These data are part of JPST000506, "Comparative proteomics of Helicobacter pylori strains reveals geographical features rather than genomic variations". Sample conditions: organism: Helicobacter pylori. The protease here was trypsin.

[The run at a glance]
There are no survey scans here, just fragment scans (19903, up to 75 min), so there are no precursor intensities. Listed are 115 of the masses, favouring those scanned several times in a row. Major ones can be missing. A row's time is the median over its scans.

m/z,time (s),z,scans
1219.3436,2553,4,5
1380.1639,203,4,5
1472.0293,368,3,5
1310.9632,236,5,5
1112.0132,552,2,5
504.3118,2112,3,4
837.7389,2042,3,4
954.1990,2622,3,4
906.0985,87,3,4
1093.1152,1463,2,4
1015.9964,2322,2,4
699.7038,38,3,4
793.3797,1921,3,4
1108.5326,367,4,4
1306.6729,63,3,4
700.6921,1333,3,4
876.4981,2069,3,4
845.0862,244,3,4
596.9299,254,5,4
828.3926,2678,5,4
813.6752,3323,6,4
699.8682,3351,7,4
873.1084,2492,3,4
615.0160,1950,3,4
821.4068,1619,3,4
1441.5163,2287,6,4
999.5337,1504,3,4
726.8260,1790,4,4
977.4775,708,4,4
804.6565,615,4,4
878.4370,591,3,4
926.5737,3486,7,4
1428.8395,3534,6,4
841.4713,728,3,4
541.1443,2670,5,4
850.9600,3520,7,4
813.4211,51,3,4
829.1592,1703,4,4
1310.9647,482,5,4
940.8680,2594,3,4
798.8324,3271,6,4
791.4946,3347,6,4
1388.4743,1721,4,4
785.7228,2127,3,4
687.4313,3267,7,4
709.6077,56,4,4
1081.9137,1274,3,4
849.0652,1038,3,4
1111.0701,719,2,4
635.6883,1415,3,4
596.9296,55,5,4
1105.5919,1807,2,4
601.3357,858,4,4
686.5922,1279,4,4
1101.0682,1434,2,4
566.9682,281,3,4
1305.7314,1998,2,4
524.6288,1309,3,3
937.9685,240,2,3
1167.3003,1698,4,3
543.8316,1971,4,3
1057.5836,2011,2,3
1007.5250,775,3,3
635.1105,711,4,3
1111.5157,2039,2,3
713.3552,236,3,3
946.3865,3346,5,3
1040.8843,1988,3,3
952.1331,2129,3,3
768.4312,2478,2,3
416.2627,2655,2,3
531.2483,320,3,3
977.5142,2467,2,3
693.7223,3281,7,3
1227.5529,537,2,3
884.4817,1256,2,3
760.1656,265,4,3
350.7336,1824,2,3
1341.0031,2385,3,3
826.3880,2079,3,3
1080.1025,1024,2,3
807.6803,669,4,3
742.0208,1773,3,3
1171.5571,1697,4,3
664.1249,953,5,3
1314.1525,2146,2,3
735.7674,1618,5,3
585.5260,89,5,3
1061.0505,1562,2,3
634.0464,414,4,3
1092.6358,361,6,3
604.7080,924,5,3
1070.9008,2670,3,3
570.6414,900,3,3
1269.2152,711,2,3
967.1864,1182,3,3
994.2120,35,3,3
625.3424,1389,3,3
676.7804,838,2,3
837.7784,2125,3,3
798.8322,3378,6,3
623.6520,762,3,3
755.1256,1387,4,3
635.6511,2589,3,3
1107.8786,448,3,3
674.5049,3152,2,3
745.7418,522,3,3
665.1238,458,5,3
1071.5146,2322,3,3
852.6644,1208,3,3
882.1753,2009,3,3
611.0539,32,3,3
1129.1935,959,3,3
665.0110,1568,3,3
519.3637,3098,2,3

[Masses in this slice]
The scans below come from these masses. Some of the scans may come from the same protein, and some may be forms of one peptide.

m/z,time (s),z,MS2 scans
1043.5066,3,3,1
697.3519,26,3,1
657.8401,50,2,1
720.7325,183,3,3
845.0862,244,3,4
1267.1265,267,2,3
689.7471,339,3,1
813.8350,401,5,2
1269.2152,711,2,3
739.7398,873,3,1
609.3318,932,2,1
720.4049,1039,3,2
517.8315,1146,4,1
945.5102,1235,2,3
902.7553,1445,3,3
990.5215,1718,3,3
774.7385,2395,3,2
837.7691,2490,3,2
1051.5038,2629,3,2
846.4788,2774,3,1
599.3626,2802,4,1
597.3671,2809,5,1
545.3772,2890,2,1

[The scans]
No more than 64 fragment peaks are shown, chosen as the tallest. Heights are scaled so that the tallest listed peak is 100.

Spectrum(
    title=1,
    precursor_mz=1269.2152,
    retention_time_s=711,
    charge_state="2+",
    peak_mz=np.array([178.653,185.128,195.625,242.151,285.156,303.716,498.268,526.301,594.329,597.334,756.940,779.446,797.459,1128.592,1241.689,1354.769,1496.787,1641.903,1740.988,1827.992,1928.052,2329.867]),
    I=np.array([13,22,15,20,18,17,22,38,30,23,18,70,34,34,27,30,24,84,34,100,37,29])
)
Peptide call: IALQNAVSVSSLLLTTEATVHEIK
Est. probability: 90%
Runners-up: nothing close
Source protein: Chaperonin GroEL (groEL, P42383)
Peak labels: 526.301 = y4 | 1128.592 = y10 | 1241.689 = y11 | 1354.769 = y12 | 1641.903 = y15 | 1827.992 = y17 | 185.128 = b2 | 797.459 = b8 | 1740.988 = b17 | 594.329 = b6-NH3 | 779.446 = b8-H2O | 242.151 = LQ internal | 285.156 = NAV internal

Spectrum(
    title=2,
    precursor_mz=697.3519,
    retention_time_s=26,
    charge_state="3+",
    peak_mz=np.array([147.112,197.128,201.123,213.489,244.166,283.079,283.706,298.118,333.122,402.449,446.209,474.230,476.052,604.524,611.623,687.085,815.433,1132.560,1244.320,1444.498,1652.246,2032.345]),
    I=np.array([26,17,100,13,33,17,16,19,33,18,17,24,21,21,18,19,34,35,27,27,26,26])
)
Peptide call: not identified

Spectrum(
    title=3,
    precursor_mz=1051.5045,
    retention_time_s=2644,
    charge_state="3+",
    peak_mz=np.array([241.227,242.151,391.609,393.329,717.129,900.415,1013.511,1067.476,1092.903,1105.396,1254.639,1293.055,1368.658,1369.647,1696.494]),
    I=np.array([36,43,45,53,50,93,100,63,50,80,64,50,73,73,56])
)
Peptide call: AHSNVYDLLLQVMDNATLSDNSGNQASFK
Est. probability: 60%
Runners-up: other (40%)
Source protein: a variant or close relative of Chaperone protein ClpB (ECC12_05680, A0A438PS07), if the peptide is right
Peak labels: 1067.476 = y10 | 1368.658 = y13 | 900.415 = b8 | 1013.511 = b9 | 1254.639 = b11 | 242.151 = LQ internal

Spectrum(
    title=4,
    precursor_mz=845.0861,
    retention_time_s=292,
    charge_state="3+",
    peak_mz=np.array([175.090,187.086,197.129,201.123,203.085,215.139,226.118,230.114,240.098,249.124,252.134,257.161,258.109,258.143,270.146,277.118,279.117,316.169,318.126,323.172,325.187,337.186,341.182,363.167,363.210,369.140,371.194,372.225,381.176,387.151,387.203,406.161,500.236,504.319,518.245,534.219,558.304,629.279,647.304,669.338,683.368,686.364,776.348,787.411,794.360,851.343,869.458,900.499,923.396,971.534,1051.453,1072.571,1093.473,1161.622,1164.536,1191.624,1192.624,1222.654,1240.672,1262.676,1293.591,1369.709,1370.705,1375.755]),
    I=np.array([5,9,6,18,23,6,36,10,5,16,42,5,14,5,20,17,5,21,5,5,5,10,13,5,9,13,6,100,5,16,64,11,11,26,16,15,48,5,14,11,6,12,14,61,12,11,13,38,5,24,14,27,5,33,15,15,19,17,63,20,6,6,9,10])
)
Peptide call: SLWMFEEQIEPATALTQWPQK
Est. probability: 99%
Runners-up: nothing close
Source protein: 4Fe-4S binding protein (porD, G5EAS0)
Peak labels: 372.225 = y3 | 558.304 = y4 | 686.364 = y5 | 787.411 = y6 | 900.499 = y7 | 971.534 = y8 | 1072.571 = y9 | 1240.672 = y11 | 1369.709 = y12 | 201.123 = b2 | 387.203 = b3 | 518.245 = b4 | 794.360 = b6 | 923.396 = b7 | 1051.453 = b8 | 1164.536 = b9 | 1293.591 = b10 | 257.161 = y2-H2O | 258.143 = y2-NH3 | 669.338 = y5-NH3 | 1222.654 = y11-H2O | 500.236 = b4-H2O | 647.304 = b5-H2O | 776.348 = b6-H2O | 197.129 = LT-H2O internal | 215.139 = LT internal | 226.118 = PQ internal | 230.114 = TQ internal | 240.098 = EQ-H2O internal | 249.124 = FE-CO internal | 252.134 = PAT-H2O internal | 258.109 = EQ internal | 270.146 = PAT internal | 277.118 = FE internal | 279.117 = MF internal | 318.126 = WM internal | 341.182 = PATA internal | 369.140 = EEQ-H2O internal | 371.194 = EQI internal | 387.151 = EEQ internal | 406.161 = FEE internal | 534.219 = FEEQ internal | 1370.705 = y12 M+1

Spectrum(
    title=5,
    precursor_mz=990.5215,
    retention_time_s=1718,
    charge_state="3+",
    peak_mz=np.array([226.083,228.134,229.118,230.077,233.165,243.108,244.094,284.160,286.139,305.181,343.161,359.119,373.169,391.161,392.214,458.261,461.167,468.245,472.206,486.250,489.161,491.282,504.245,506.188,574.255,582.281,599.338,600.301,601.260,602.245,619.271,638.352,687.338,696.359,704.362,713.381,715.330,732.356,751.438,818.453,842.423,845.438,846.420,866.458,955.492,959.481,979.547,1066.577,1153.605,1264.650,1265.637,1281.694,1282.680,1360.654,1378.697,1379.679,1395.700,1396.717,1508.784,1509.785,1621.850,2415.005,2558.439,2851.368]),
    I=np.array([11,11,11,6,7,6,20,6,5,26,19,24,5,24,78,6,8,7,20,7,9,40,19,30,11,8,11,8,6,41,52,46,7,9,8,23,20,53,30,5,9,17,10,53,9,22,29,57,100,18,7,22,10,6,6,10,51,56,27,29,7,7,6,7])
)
Peptide call: none found

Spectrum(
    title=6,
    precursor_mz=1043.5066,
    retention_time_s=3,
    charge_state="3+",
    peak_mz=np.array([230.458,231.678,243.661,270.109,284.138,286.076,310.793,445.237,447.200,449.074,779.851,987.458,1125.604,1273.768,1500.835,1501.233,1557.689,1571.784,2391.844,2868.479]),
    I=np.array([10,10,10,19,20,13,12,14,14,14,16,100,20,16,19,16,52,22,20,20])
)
Peptide call: KLFPWNPIEPWYPGDLGMPVC[Carbamidomethyl]EGPGGSK
Est. probability: 60%
Runners-up: other (40%)
Source protein: Formamidase (amiF, O25836), if the peptide is right
Peak labels: 445.237 = y5 | 987.458 = y10 | 1557.689 = y16 | 243.661 = b4^2 | 1125.604 = b9 | 1571.784 = b12 | 270.109 = PGD internal | 284.138 = PW internal | 447.200 = PWY internal

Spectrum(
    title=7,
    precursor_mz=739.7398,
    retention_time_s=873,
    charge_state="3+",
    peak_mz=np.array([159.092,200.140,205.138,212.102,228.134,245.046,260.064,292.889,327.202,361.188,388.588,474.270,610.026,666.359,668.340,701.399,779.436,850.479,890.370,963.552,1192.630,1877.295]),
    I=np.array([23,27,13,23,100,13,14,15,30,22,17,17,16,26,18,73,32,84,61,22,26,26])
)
Peptide call: [Carbamidomethyl]-VAVFNLPDLNNLAITNYIR
Est. probability: 40%
Runners-up: other (60%)
Source protein: CagA (cagA, Q8KZI3) (or a close relative), if the peptide is right
Peak labels: 666.359 = y5 | 779.436 = y6 | 850.479 = y7 | 963.552 = y8 | 228.134 = b2 | 327.202 = b3 | 474.270 = b4 | 701.399 = b6 | 200.140 = a2 | 361.188 = VFN internal

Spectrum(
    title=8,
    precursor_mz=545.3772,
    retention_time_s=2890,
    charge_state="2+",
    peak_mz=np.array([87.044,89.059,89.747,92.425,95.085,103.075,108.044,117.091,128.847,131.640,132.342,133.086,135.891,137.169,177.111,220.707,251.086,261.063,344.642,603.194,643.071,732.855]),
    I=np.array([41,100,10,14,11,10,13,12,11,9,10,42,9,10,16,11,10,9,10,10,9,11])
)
Peptide call: none found

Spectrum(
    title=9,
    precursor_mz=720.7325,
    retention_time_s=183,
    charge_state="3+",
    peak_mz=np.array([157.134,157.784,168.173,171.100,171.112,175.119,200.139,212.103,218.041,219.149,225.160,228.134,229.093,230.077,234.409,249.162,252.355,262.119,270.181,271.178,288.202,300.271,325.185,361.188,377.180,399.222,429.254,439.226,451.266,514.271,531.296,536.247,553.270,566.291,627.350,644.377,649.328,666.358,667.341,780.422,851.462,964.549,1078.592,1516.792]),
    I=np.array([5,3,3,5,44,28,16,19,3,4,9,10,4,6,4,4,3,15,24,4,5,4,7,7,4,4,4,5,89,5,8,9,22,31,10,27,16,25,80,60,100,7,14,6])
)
Peptide call: VAVFNLPDLNNLAITNYIR
Est. probability: 90%
Runners-up: nothing close
Source protein: CagA (cagA, Q8KZI3) (or a close relative)
Peak labels: 175.119 = y1 | 288.202 = y2 | 451.266 = y3 | 666.358 = y5 | 171.112 = b2 | 270.181 = b3 | 531.296 = b5 | 644.377 = b6 | 271.178 = y2-NH3 | 649.328 = y5-NH3 | 514.271 = b5-NH3 | 627.350 = b6-NH3 | 325.185 = NLP internal | 361.188 = VFN internal | 667.341 = PDLNNL internal

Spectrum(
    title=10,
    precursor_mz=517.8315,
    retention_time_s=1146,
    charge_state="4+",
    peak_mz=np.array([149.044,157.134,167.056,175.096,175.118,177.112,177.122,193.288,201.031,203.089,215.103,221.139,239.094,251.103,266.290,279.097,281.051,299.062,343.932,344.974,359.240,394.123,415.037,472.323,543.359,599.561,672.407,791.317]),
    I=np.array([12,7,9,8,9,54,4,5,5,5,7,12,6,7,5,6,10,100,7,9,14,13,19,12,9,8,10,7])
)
Peptide call: no confident match

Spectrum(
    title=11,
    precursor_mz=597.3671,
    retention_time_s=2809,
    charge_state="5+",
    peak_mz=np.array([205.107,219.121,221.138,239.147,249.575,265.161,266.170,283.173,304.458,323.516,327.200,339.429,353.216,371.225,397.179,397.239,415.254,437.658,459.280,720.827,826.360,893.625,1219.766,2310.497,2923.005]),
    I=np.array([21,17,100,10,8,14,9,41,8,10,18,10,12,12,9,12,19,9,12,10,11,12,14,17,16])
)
Peptide call: not identified

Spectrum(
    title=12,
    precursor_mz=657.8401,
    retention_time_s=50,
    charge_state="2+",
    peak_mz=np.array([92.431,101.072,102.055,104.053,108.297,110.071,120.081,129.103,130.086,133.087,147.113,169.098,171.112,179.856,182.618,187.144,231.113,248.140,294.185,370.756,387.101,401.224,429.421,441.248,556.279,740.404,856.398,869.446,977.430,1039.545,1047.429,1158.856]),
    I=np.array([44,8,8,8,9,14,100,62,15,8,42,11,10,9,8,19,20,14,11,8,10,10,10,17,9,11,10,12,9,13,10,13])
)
Peptide call: QFGLEALDFFK
Est. probability: 99%
Runners-up: nothing close
Source protein: Glutamate racemase (murI, P56068)
Peak labels: 147.113 = y1 | 294.185 = y2 | 441.248 = y3 | 556.279 = y4 | 740.404 = y6 | 869.446 = y7 | 1039.545 = y9 | 129.103 = y1-H2O | 130.086 = y1-NH3 | 101.072 = a1 | 248.140 = a2 | 171.112 = GL internal | 102.055 = imm E | 120.081 = imm F

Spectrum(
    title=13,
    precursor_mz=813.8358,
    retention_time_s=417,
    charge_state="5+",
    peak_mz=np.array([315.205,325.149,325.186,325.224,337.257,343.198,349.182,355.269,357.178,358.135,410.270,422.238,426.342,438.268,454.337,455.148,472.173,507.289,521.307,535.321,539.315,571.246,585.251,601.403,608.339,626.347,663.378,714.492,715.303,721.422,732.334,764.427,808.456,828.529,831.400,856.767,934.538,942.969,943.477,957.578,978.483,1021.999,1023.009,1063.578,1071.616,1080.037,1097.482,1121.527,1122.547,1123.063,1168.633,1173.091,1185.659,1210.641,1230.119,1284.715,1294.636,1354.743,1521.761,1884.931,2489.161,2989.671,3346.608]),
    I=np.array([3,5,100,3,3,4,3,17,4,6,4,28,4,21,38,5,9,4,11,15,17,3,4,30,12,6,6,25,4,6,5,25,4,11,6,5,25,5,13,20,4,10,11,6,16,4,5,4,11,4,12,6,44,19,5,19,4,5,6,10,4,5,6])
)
Peptide call: KLLVINDFVAQAYAISAM[Oxidation]QENDLAQIGGIKC[Carbamidomethyl]EINAPK selected as M+3
Est. probability: 45%
Runners-up: KLLVINDFVAQAYAISAM[Oxidation]QEN[Deamidated]DLAQIGGIKC[Carbamidomethyl]EINAPK selected as M+2 (5%); other (50%)
Deamidation and a 13C precursor both add about 1 Da.
Source protein: Glucokinase (glk, O25731), if the peptide is right
Peak labels (top candidate): 315.205 = y3 | 831.400 = y7 | 355.269 = b3 | 454.337 = b4 | 337.257 = b3-H2O | 426.342 = a4

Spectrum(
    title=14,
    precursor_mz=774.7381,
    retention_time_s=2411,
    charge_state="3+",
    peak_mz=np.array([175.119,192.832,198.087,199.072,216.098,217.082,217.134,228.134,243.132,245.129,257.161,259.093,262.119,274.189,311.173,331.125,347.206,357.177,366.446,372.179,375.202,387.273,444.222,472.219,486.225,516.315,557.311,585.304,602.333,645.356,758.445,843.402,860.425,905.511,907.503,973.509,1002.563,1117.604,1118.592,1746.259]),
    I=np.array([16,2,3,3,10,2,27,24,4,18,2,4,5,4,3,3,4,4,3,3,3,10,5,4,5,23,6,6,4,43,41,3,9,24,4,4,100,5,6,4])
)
Peptide call: ENLEVEDFFVISDLRELVR
Est. probability: 90%
Runners-up: nothing close
Source protein: ATP-binding protein (B0X56_01210, A0ABD6QZ46)
Peak labels: 175.119 = y1 | 274.189 = y2 | 387.273 = y3 | 516.315 = y4 | 357.177 = b3 | 486.225 = b4 | 257.161 = y2-NH3 | 216.098 = a2

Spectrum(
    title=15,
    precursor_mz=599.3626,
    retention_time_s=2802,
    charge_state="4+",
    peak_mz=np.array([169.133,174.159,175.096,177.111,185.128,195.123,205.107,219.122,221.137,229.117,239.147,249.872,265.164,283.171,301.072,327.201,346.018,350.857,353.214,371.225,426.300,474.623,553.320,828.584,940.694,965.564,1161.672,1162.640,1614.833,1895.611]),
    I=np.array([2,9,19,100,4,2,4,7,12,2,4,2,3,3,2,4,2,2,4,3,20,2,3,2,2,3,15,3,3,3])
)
Peptide call: no peptide assigned

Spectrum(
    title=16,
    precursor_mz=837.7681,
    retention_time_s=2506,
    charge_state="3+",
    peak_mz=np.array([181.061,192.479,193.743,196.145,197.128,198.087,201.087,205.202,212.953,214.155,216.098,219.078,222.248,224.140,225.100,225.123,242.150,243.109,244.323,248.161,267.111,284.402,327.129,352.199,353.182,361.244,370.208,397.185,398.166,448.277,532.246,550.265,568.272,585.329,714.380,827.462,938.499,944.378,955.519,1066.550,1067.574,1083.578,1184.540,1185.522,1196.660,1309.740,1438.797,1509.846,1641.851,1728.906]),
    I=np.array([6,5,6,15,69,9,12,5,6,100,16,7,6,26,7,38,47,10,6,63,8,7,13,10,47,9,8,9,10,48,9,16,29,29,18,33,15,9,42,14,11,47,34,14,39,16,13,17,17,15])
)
Peptide call: QLQNTAQSMAELLQQIEHSITK
Est. probability: 99%
Runners-up: nothing close
Source protein: Outer membrane protein (EC574_04840, A0A438ZIQ3)
Peak labels: 248.161 = y2 | 361.244 = y3 | 448.277 = y4 | 585.329 = y5 | 714.380 = y6 | 827.462 = y7 | 955.519 = y8 | 1083.578 = y9 | 1196.660 = y10 | 1309.740 = y11 | 1438.797 = y12 | 242.150 = b2 | 370.208 = b3 | 938.499 = y8-NH3 | 1066.550 = y9-NH3 | 224.140 = b2-H2O | 225.123 = b2-NH3 | 352.199 = b3-H2O | 353.182 = b3-NH3 | 568.272 = b5-NH3 | 1184.540 = b11-H2O | 1185.522 = b11-NH3 | 214.155 = a2 | 198.087 = NT-H2O internal | 201.087 = AE internal | 216.098 = NT internal | 219.078 = SM internal | 225.100 = HS internal | 243.109 = QN internal

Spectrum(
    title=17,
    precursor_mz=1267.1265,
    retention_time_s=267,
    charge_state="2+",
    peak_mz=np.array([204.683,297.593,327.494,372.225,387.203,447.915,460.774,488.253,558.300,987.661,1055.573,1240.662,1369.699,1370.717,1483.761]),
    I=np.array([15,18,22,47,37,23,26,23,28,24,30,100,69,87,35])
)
The same neutral mass as scan 4, at another charge and at about the same time. Recurring here: that scan's b3, y3, y4, y11 and y12.
Peptide call: SLWMFEEQIEPATALTQWPQK
Est. probability: 90%
Runners-up: nothing close
Source protein: 4Fe-4S binding protein (porD, G5EAS0)
Peak labels: 372.225 = y3 | 558.300 = y4 | 1240.662 = y11 | 1369.699 = y12 | 387.203 = b3

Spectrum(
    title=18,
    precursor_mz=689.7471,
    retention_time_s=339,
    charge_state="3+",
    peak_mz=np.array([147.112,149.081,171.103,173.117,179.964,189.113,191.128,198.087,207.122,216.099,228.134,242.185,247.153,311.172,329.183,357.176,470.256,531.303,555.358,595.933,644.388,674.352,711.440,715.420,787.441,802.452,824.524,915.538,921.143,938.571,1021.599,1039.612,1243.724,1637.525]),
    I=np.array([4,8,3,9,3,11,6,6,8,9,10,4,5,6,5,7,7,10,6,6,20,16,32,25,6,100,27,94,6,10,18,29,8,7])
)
Peptide call: KLNEIILNTILSALNNRK
Est. probability: 99%
Runners-up: nothing close
Source protein: Ferrochelatase (B0X69_00045, A0A4Y4XAY9)
Peak labels: 147.112 = y1 | 531.303 = y4 | 644.388 = y5 | 715.420 = y6 | 802.452 = y7 | 915.538 = y8 | 1243.724 = y11 | 242.185 = b2 | 711.440 = b6 | 824.524 = b7 | 938.571 = b8 | 1039.612 = b9 | 1021.599 = b9-H2O | 198.087 = NT-H2O internal | 216.099 = NT internal | 228.134 = LN internal | 311.172 = LNT-H2O internal | 329.183 = LNT internal | 357.176 = LNE internal

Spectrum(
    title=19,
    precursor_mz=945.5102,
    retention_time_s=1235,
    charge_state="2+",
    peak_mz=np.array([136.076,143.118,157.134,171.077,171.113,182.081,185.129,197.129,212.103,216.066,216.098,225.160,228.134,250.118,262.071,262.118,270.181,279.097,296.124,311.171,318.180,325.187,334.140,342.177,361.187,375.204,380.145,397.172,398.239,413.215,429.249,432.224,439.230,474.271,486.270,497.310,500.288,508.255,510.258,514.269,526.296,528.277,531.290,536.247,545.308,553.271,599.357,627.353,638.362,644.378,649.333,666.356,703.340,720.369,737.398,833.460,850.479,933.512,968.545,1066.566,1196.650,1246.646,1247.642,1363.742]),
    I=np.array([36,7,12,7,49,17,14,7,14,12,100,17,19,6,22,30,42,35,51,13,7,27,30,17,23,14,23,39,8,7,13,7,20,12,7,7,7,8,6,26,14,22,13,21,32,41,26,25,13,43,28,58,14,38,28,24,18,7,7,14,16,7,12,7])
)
Peptide call: VAVFNLPNLNNLAITNY
Est. probability: 99%
Runners-up: nothing close
Source protein: CagA (cagA, Q8KZI3)
Peak labels: 182.081 = y1 | 296.124 = y2 | 397.172 = y3 | 510.258 = y4 | 1246.646 = y11 | 171.113 = b2 | 270.181 = b3 | 531.290 = b5 | 644.378 = b6 | 968.545 = b9 | 1196.650 = b11 | 279.097 = y2-NH3 | 380.145 = y3-NH3 | 514.269 = b5-NH3 | 627.353 = b6-NH3 | 1363.742 = b13-NH3 | 143.118 = a2 | 318.180 = AVF internal | 325.187 = NLP internal | 342.177 = NLN internal | 361.187 = VFN internal | 375.204 = FNL internal | 413.215 = NNLA internal | 432.224 = AVFN internal | 439.230 = NLPN internal | 474.271 = VFNL internal | 553.271 = PNLNN internal | 666.356 = PNLNNL internal | 136.076 = imm Y

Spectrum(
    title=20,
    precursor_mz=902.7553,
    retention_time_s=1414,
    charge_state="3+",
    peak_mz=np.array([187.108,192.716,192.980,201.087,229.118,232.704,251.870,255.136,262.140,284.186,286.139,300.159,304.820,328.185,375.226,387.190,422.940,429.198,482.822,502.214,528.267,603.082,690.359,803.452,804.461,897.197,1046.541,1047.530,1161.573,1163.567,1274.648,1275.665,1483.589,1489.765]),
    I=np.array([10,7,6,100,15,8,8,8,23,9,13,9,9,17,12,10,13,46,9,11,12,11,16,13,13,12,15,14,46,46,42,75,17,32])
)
Peptide call: [Acetyl]-MTQEELDALMNGGDLENLEALETK
Est. probability: 60%
Runners-up: other (40%)
Source protein: a variant or close relative of Chemotaxis protein (HG562_00790, A0AAE7PHN8), if the peptide is right
Peak labels: 690.359 = y6 | 803.452 = y7 | 1046.541 = y9 | 1274.648 = y11

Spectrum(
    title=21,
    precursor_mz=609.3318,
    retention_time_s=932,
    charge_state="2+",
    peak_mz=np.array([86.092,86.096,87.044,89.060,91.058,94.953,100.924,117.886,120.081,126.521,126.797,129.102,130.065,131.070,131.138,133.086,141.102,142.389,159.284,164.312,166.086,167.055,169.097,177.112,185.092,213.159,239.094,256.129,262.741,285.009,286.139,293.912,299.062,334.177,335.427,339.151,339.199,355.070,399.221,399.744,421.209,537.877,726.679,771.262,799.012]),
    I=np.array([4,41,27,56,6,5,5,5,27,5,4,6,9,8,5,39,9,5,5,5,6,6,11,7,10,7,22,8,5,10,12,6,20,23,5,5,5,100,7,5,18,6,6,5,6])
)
Peptide call: VADLVLWSPAF
Est. probability: 80%
Runners-up: other (20%)
Source protein: Urease subunit beta (ureB, P69996), if the peptide is right
Peak labels: 166.086 = y1 | 334.177 = y3 | 421.209 = y4 | 286.139 = b3 | 399.221 = b4 | 256.129 = SPA internal | 86.096 = imm L/I | 120.081 = imm F

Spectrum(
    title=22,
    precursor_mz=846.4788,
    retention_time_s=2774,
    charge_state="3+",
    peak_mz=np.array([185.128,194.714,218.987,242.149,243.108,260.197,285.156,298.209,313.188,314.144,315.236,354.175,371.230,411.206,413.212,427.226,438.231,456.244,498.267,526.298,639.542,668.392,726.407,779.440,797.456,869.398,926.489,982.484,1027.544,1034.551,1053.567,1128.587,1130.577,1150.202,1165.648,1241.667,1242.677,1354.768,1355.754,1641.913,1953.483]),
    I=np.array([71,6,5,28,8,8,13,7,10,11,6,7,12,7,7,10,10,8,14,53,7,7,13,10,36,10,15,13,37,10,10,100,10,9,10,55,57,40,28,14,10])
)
Same neutral mass as scan 1, at another charge, but 34 min later. The peaks in common include that scan's b2, b8, y4, y10, y11, y12 and y15.
Peptide call: IALQNAVSVSSLLLTTEATVHEIK
Est. probability: 99%
Runners-up: nothing close
Source protein: Chaperonin GroEL (groEL, P42383)
Peak labels: 260.197 = y2 | 526.298 = y4 | 313.188 = y5^2 | 726.407 = y6 | 926.489 = y8 | 1027.544 = y9 | 1128.587 = y10 | 1241.667 = y11 | 1354.768 = y12 | 1641.913 = y15 | 185.128 = b2 | 298.209 = b3 | 797.456 = b8 | 371.230 = y3-H2O | 779.440 = b8-H2O | 1053.567 = b11-NH3 | 1165.648 = b12-H2O | 242.149 = LQ internal | 243.108 = QN internal | 285.156 = NAV internal | 314.144 = QNA internal | 413.212 = QNAV internal | 1242.677 = y11 M+1

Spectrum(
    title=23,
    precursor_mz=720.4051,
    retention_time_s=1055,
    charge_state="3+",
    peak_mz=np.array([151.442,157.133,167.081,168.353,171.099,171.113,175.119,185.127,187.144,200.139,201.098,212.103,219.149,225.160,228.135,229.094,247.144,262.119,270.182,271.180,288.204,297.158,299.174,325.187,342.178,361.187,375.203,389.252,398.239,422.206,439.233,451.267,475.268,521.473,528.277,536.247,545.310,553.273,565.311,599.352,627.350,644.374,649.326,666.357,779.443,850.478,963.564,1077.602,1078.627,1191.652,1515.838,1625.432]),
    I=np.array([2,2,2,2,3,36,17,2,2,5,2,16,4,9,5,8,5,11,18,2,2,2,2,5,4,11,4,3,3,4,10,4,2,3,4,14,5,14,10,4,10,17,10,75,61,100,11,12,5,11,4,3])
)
Peptide call: VAVFNLPNLNNLAITNYIR
Est. probability: 50%
Runners-up: VAVFNLPNLNNLAITNYLR (50%)
These differ only by I and L, which have the same mass.
Source protein: CagA (cagA, Q8KZI3)
Peak labels (top candidate): 175.119 = y1 | 288.204 = y2 | 451.267 = y3 | 565.311 = y4 | 666.357 = y5 | 779.443 = y6 | 850.478 = y7 | 963.564 = y8 | 1077.602 = y9 | 1191.652 = y10 | 1515.838 = y13 | 171.113 = b2 | 270.182 = b3 | 644.374 = b6 | 271.180 = y2-NH3 | 649.326 = y5-NH3 | 627.350 = b6-NH3 | 157.133 = LA-CO internal | 185.127 = LA internal | 200.139 = NL-CO internal | 201.098 = NN-CO internal | 212.103 = PN internal | 219.149 = VF-CO internal | 228.135 = NL internal | 229.094 = NN internal | 247.144 = VF internal | 262.119 = FN internal | 299.174 = NLA internal | 325.187 = NLP internal | 342.178 = NLN internal | 361.187 = VFN internal | 375.203 = FNL internal | 439.233 = NLPN internal | 553.273 = PNLNN internal

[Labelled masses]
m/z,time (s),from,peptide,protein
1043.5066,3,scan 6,KLFPWNPIEPWYPGDLGMPVC[Carbamidomethyl]EGPGGSK (uncertain),"amiF, if the peptide is right"
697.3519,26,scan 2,unknown,-
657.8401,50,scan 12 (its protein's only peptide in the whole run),QFGLEALDFFK,murI (rests on one peptide)
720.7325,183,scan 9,VAVFNLPDLNNLAITNYIR,cagA (or a close relative)
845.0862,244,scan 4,SLWMFEEQIEPATALTQWPQK,porD
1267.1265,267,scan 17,SLWMFEEQIEPATALTQWPQK,porD
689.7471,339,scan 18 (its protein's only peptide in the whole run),KLNEIILNTILSALNNRK,Ferrochelatase (A0A4Y4XAY9) (rests on one peptide)
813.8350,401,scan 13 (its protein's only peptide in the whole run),KLLVINDFVAQAYAISAM[Oxidation]QENDLAQIGGIKC[Carbamidomethyl]EINAPK selected as M+3 (only a guess),"glk, if the peptide is right (rests on one peptide)"
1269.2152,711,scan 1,IALQNAVSVSSLLLTTEATVHEIK,groEL
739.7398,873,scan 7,[Carbamidomethyl]-VAVFNLPDLNNLAITNYIR (only a guess),"cagA (or a close relative), if the peptide is right"
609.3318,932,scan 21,VADLVLWSPAF (uncertain),"ureB, if the peptide is right"
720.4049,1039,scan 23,VAVFNLPNLNNLAITNYIR (I or L uncertain),cagA
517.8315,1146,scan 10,unknown,-
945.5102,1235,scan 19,VAVFNLPNLNNLAITNY,cagA
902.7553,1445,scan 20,[Acetyl]-MTQEELDALMNGGDLENLEALETK (uncertain),"a variant or close relative of Chemotaxis protein (A0AAE7PHN8), if the peptide is right"
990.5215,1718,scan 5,unknown,-
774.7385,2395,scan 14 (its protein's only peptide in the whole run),ENLEVEDFFVISDLRELVR,ATP-binding protein (A0ABD6QZ46) (rests on one peptide)
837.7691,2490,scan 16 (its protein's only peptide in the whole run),QLQNTAQSMAELLQQIEHSITK,Outer membrane protein (A0A438ZIQ3) (rests on one peptide)
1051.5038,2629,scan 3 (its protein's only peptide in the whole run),AHSNVYDLLLQVMDNATLSDNSGNQASFK (uncertain),"a variant or close relative of Chaperone protein ClpB (A0A438PS07), if the peptide is right (rests on one peptide)"
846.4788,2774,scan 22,IALQNAVSVSSLLLTTEATVHEIK,groEL
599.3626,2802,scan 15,unknown,-
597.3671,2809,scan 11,unknown,-
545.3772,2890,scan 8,unknown,-

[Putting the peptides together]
- Scans 9, 19 and 23: 3 peptides of CagA (cagA, Q8KZI3). These scans cover residues 540-558 of its 1269 residues. 1 of the peptides could also come from a close relative. Scan 7 may belong here too.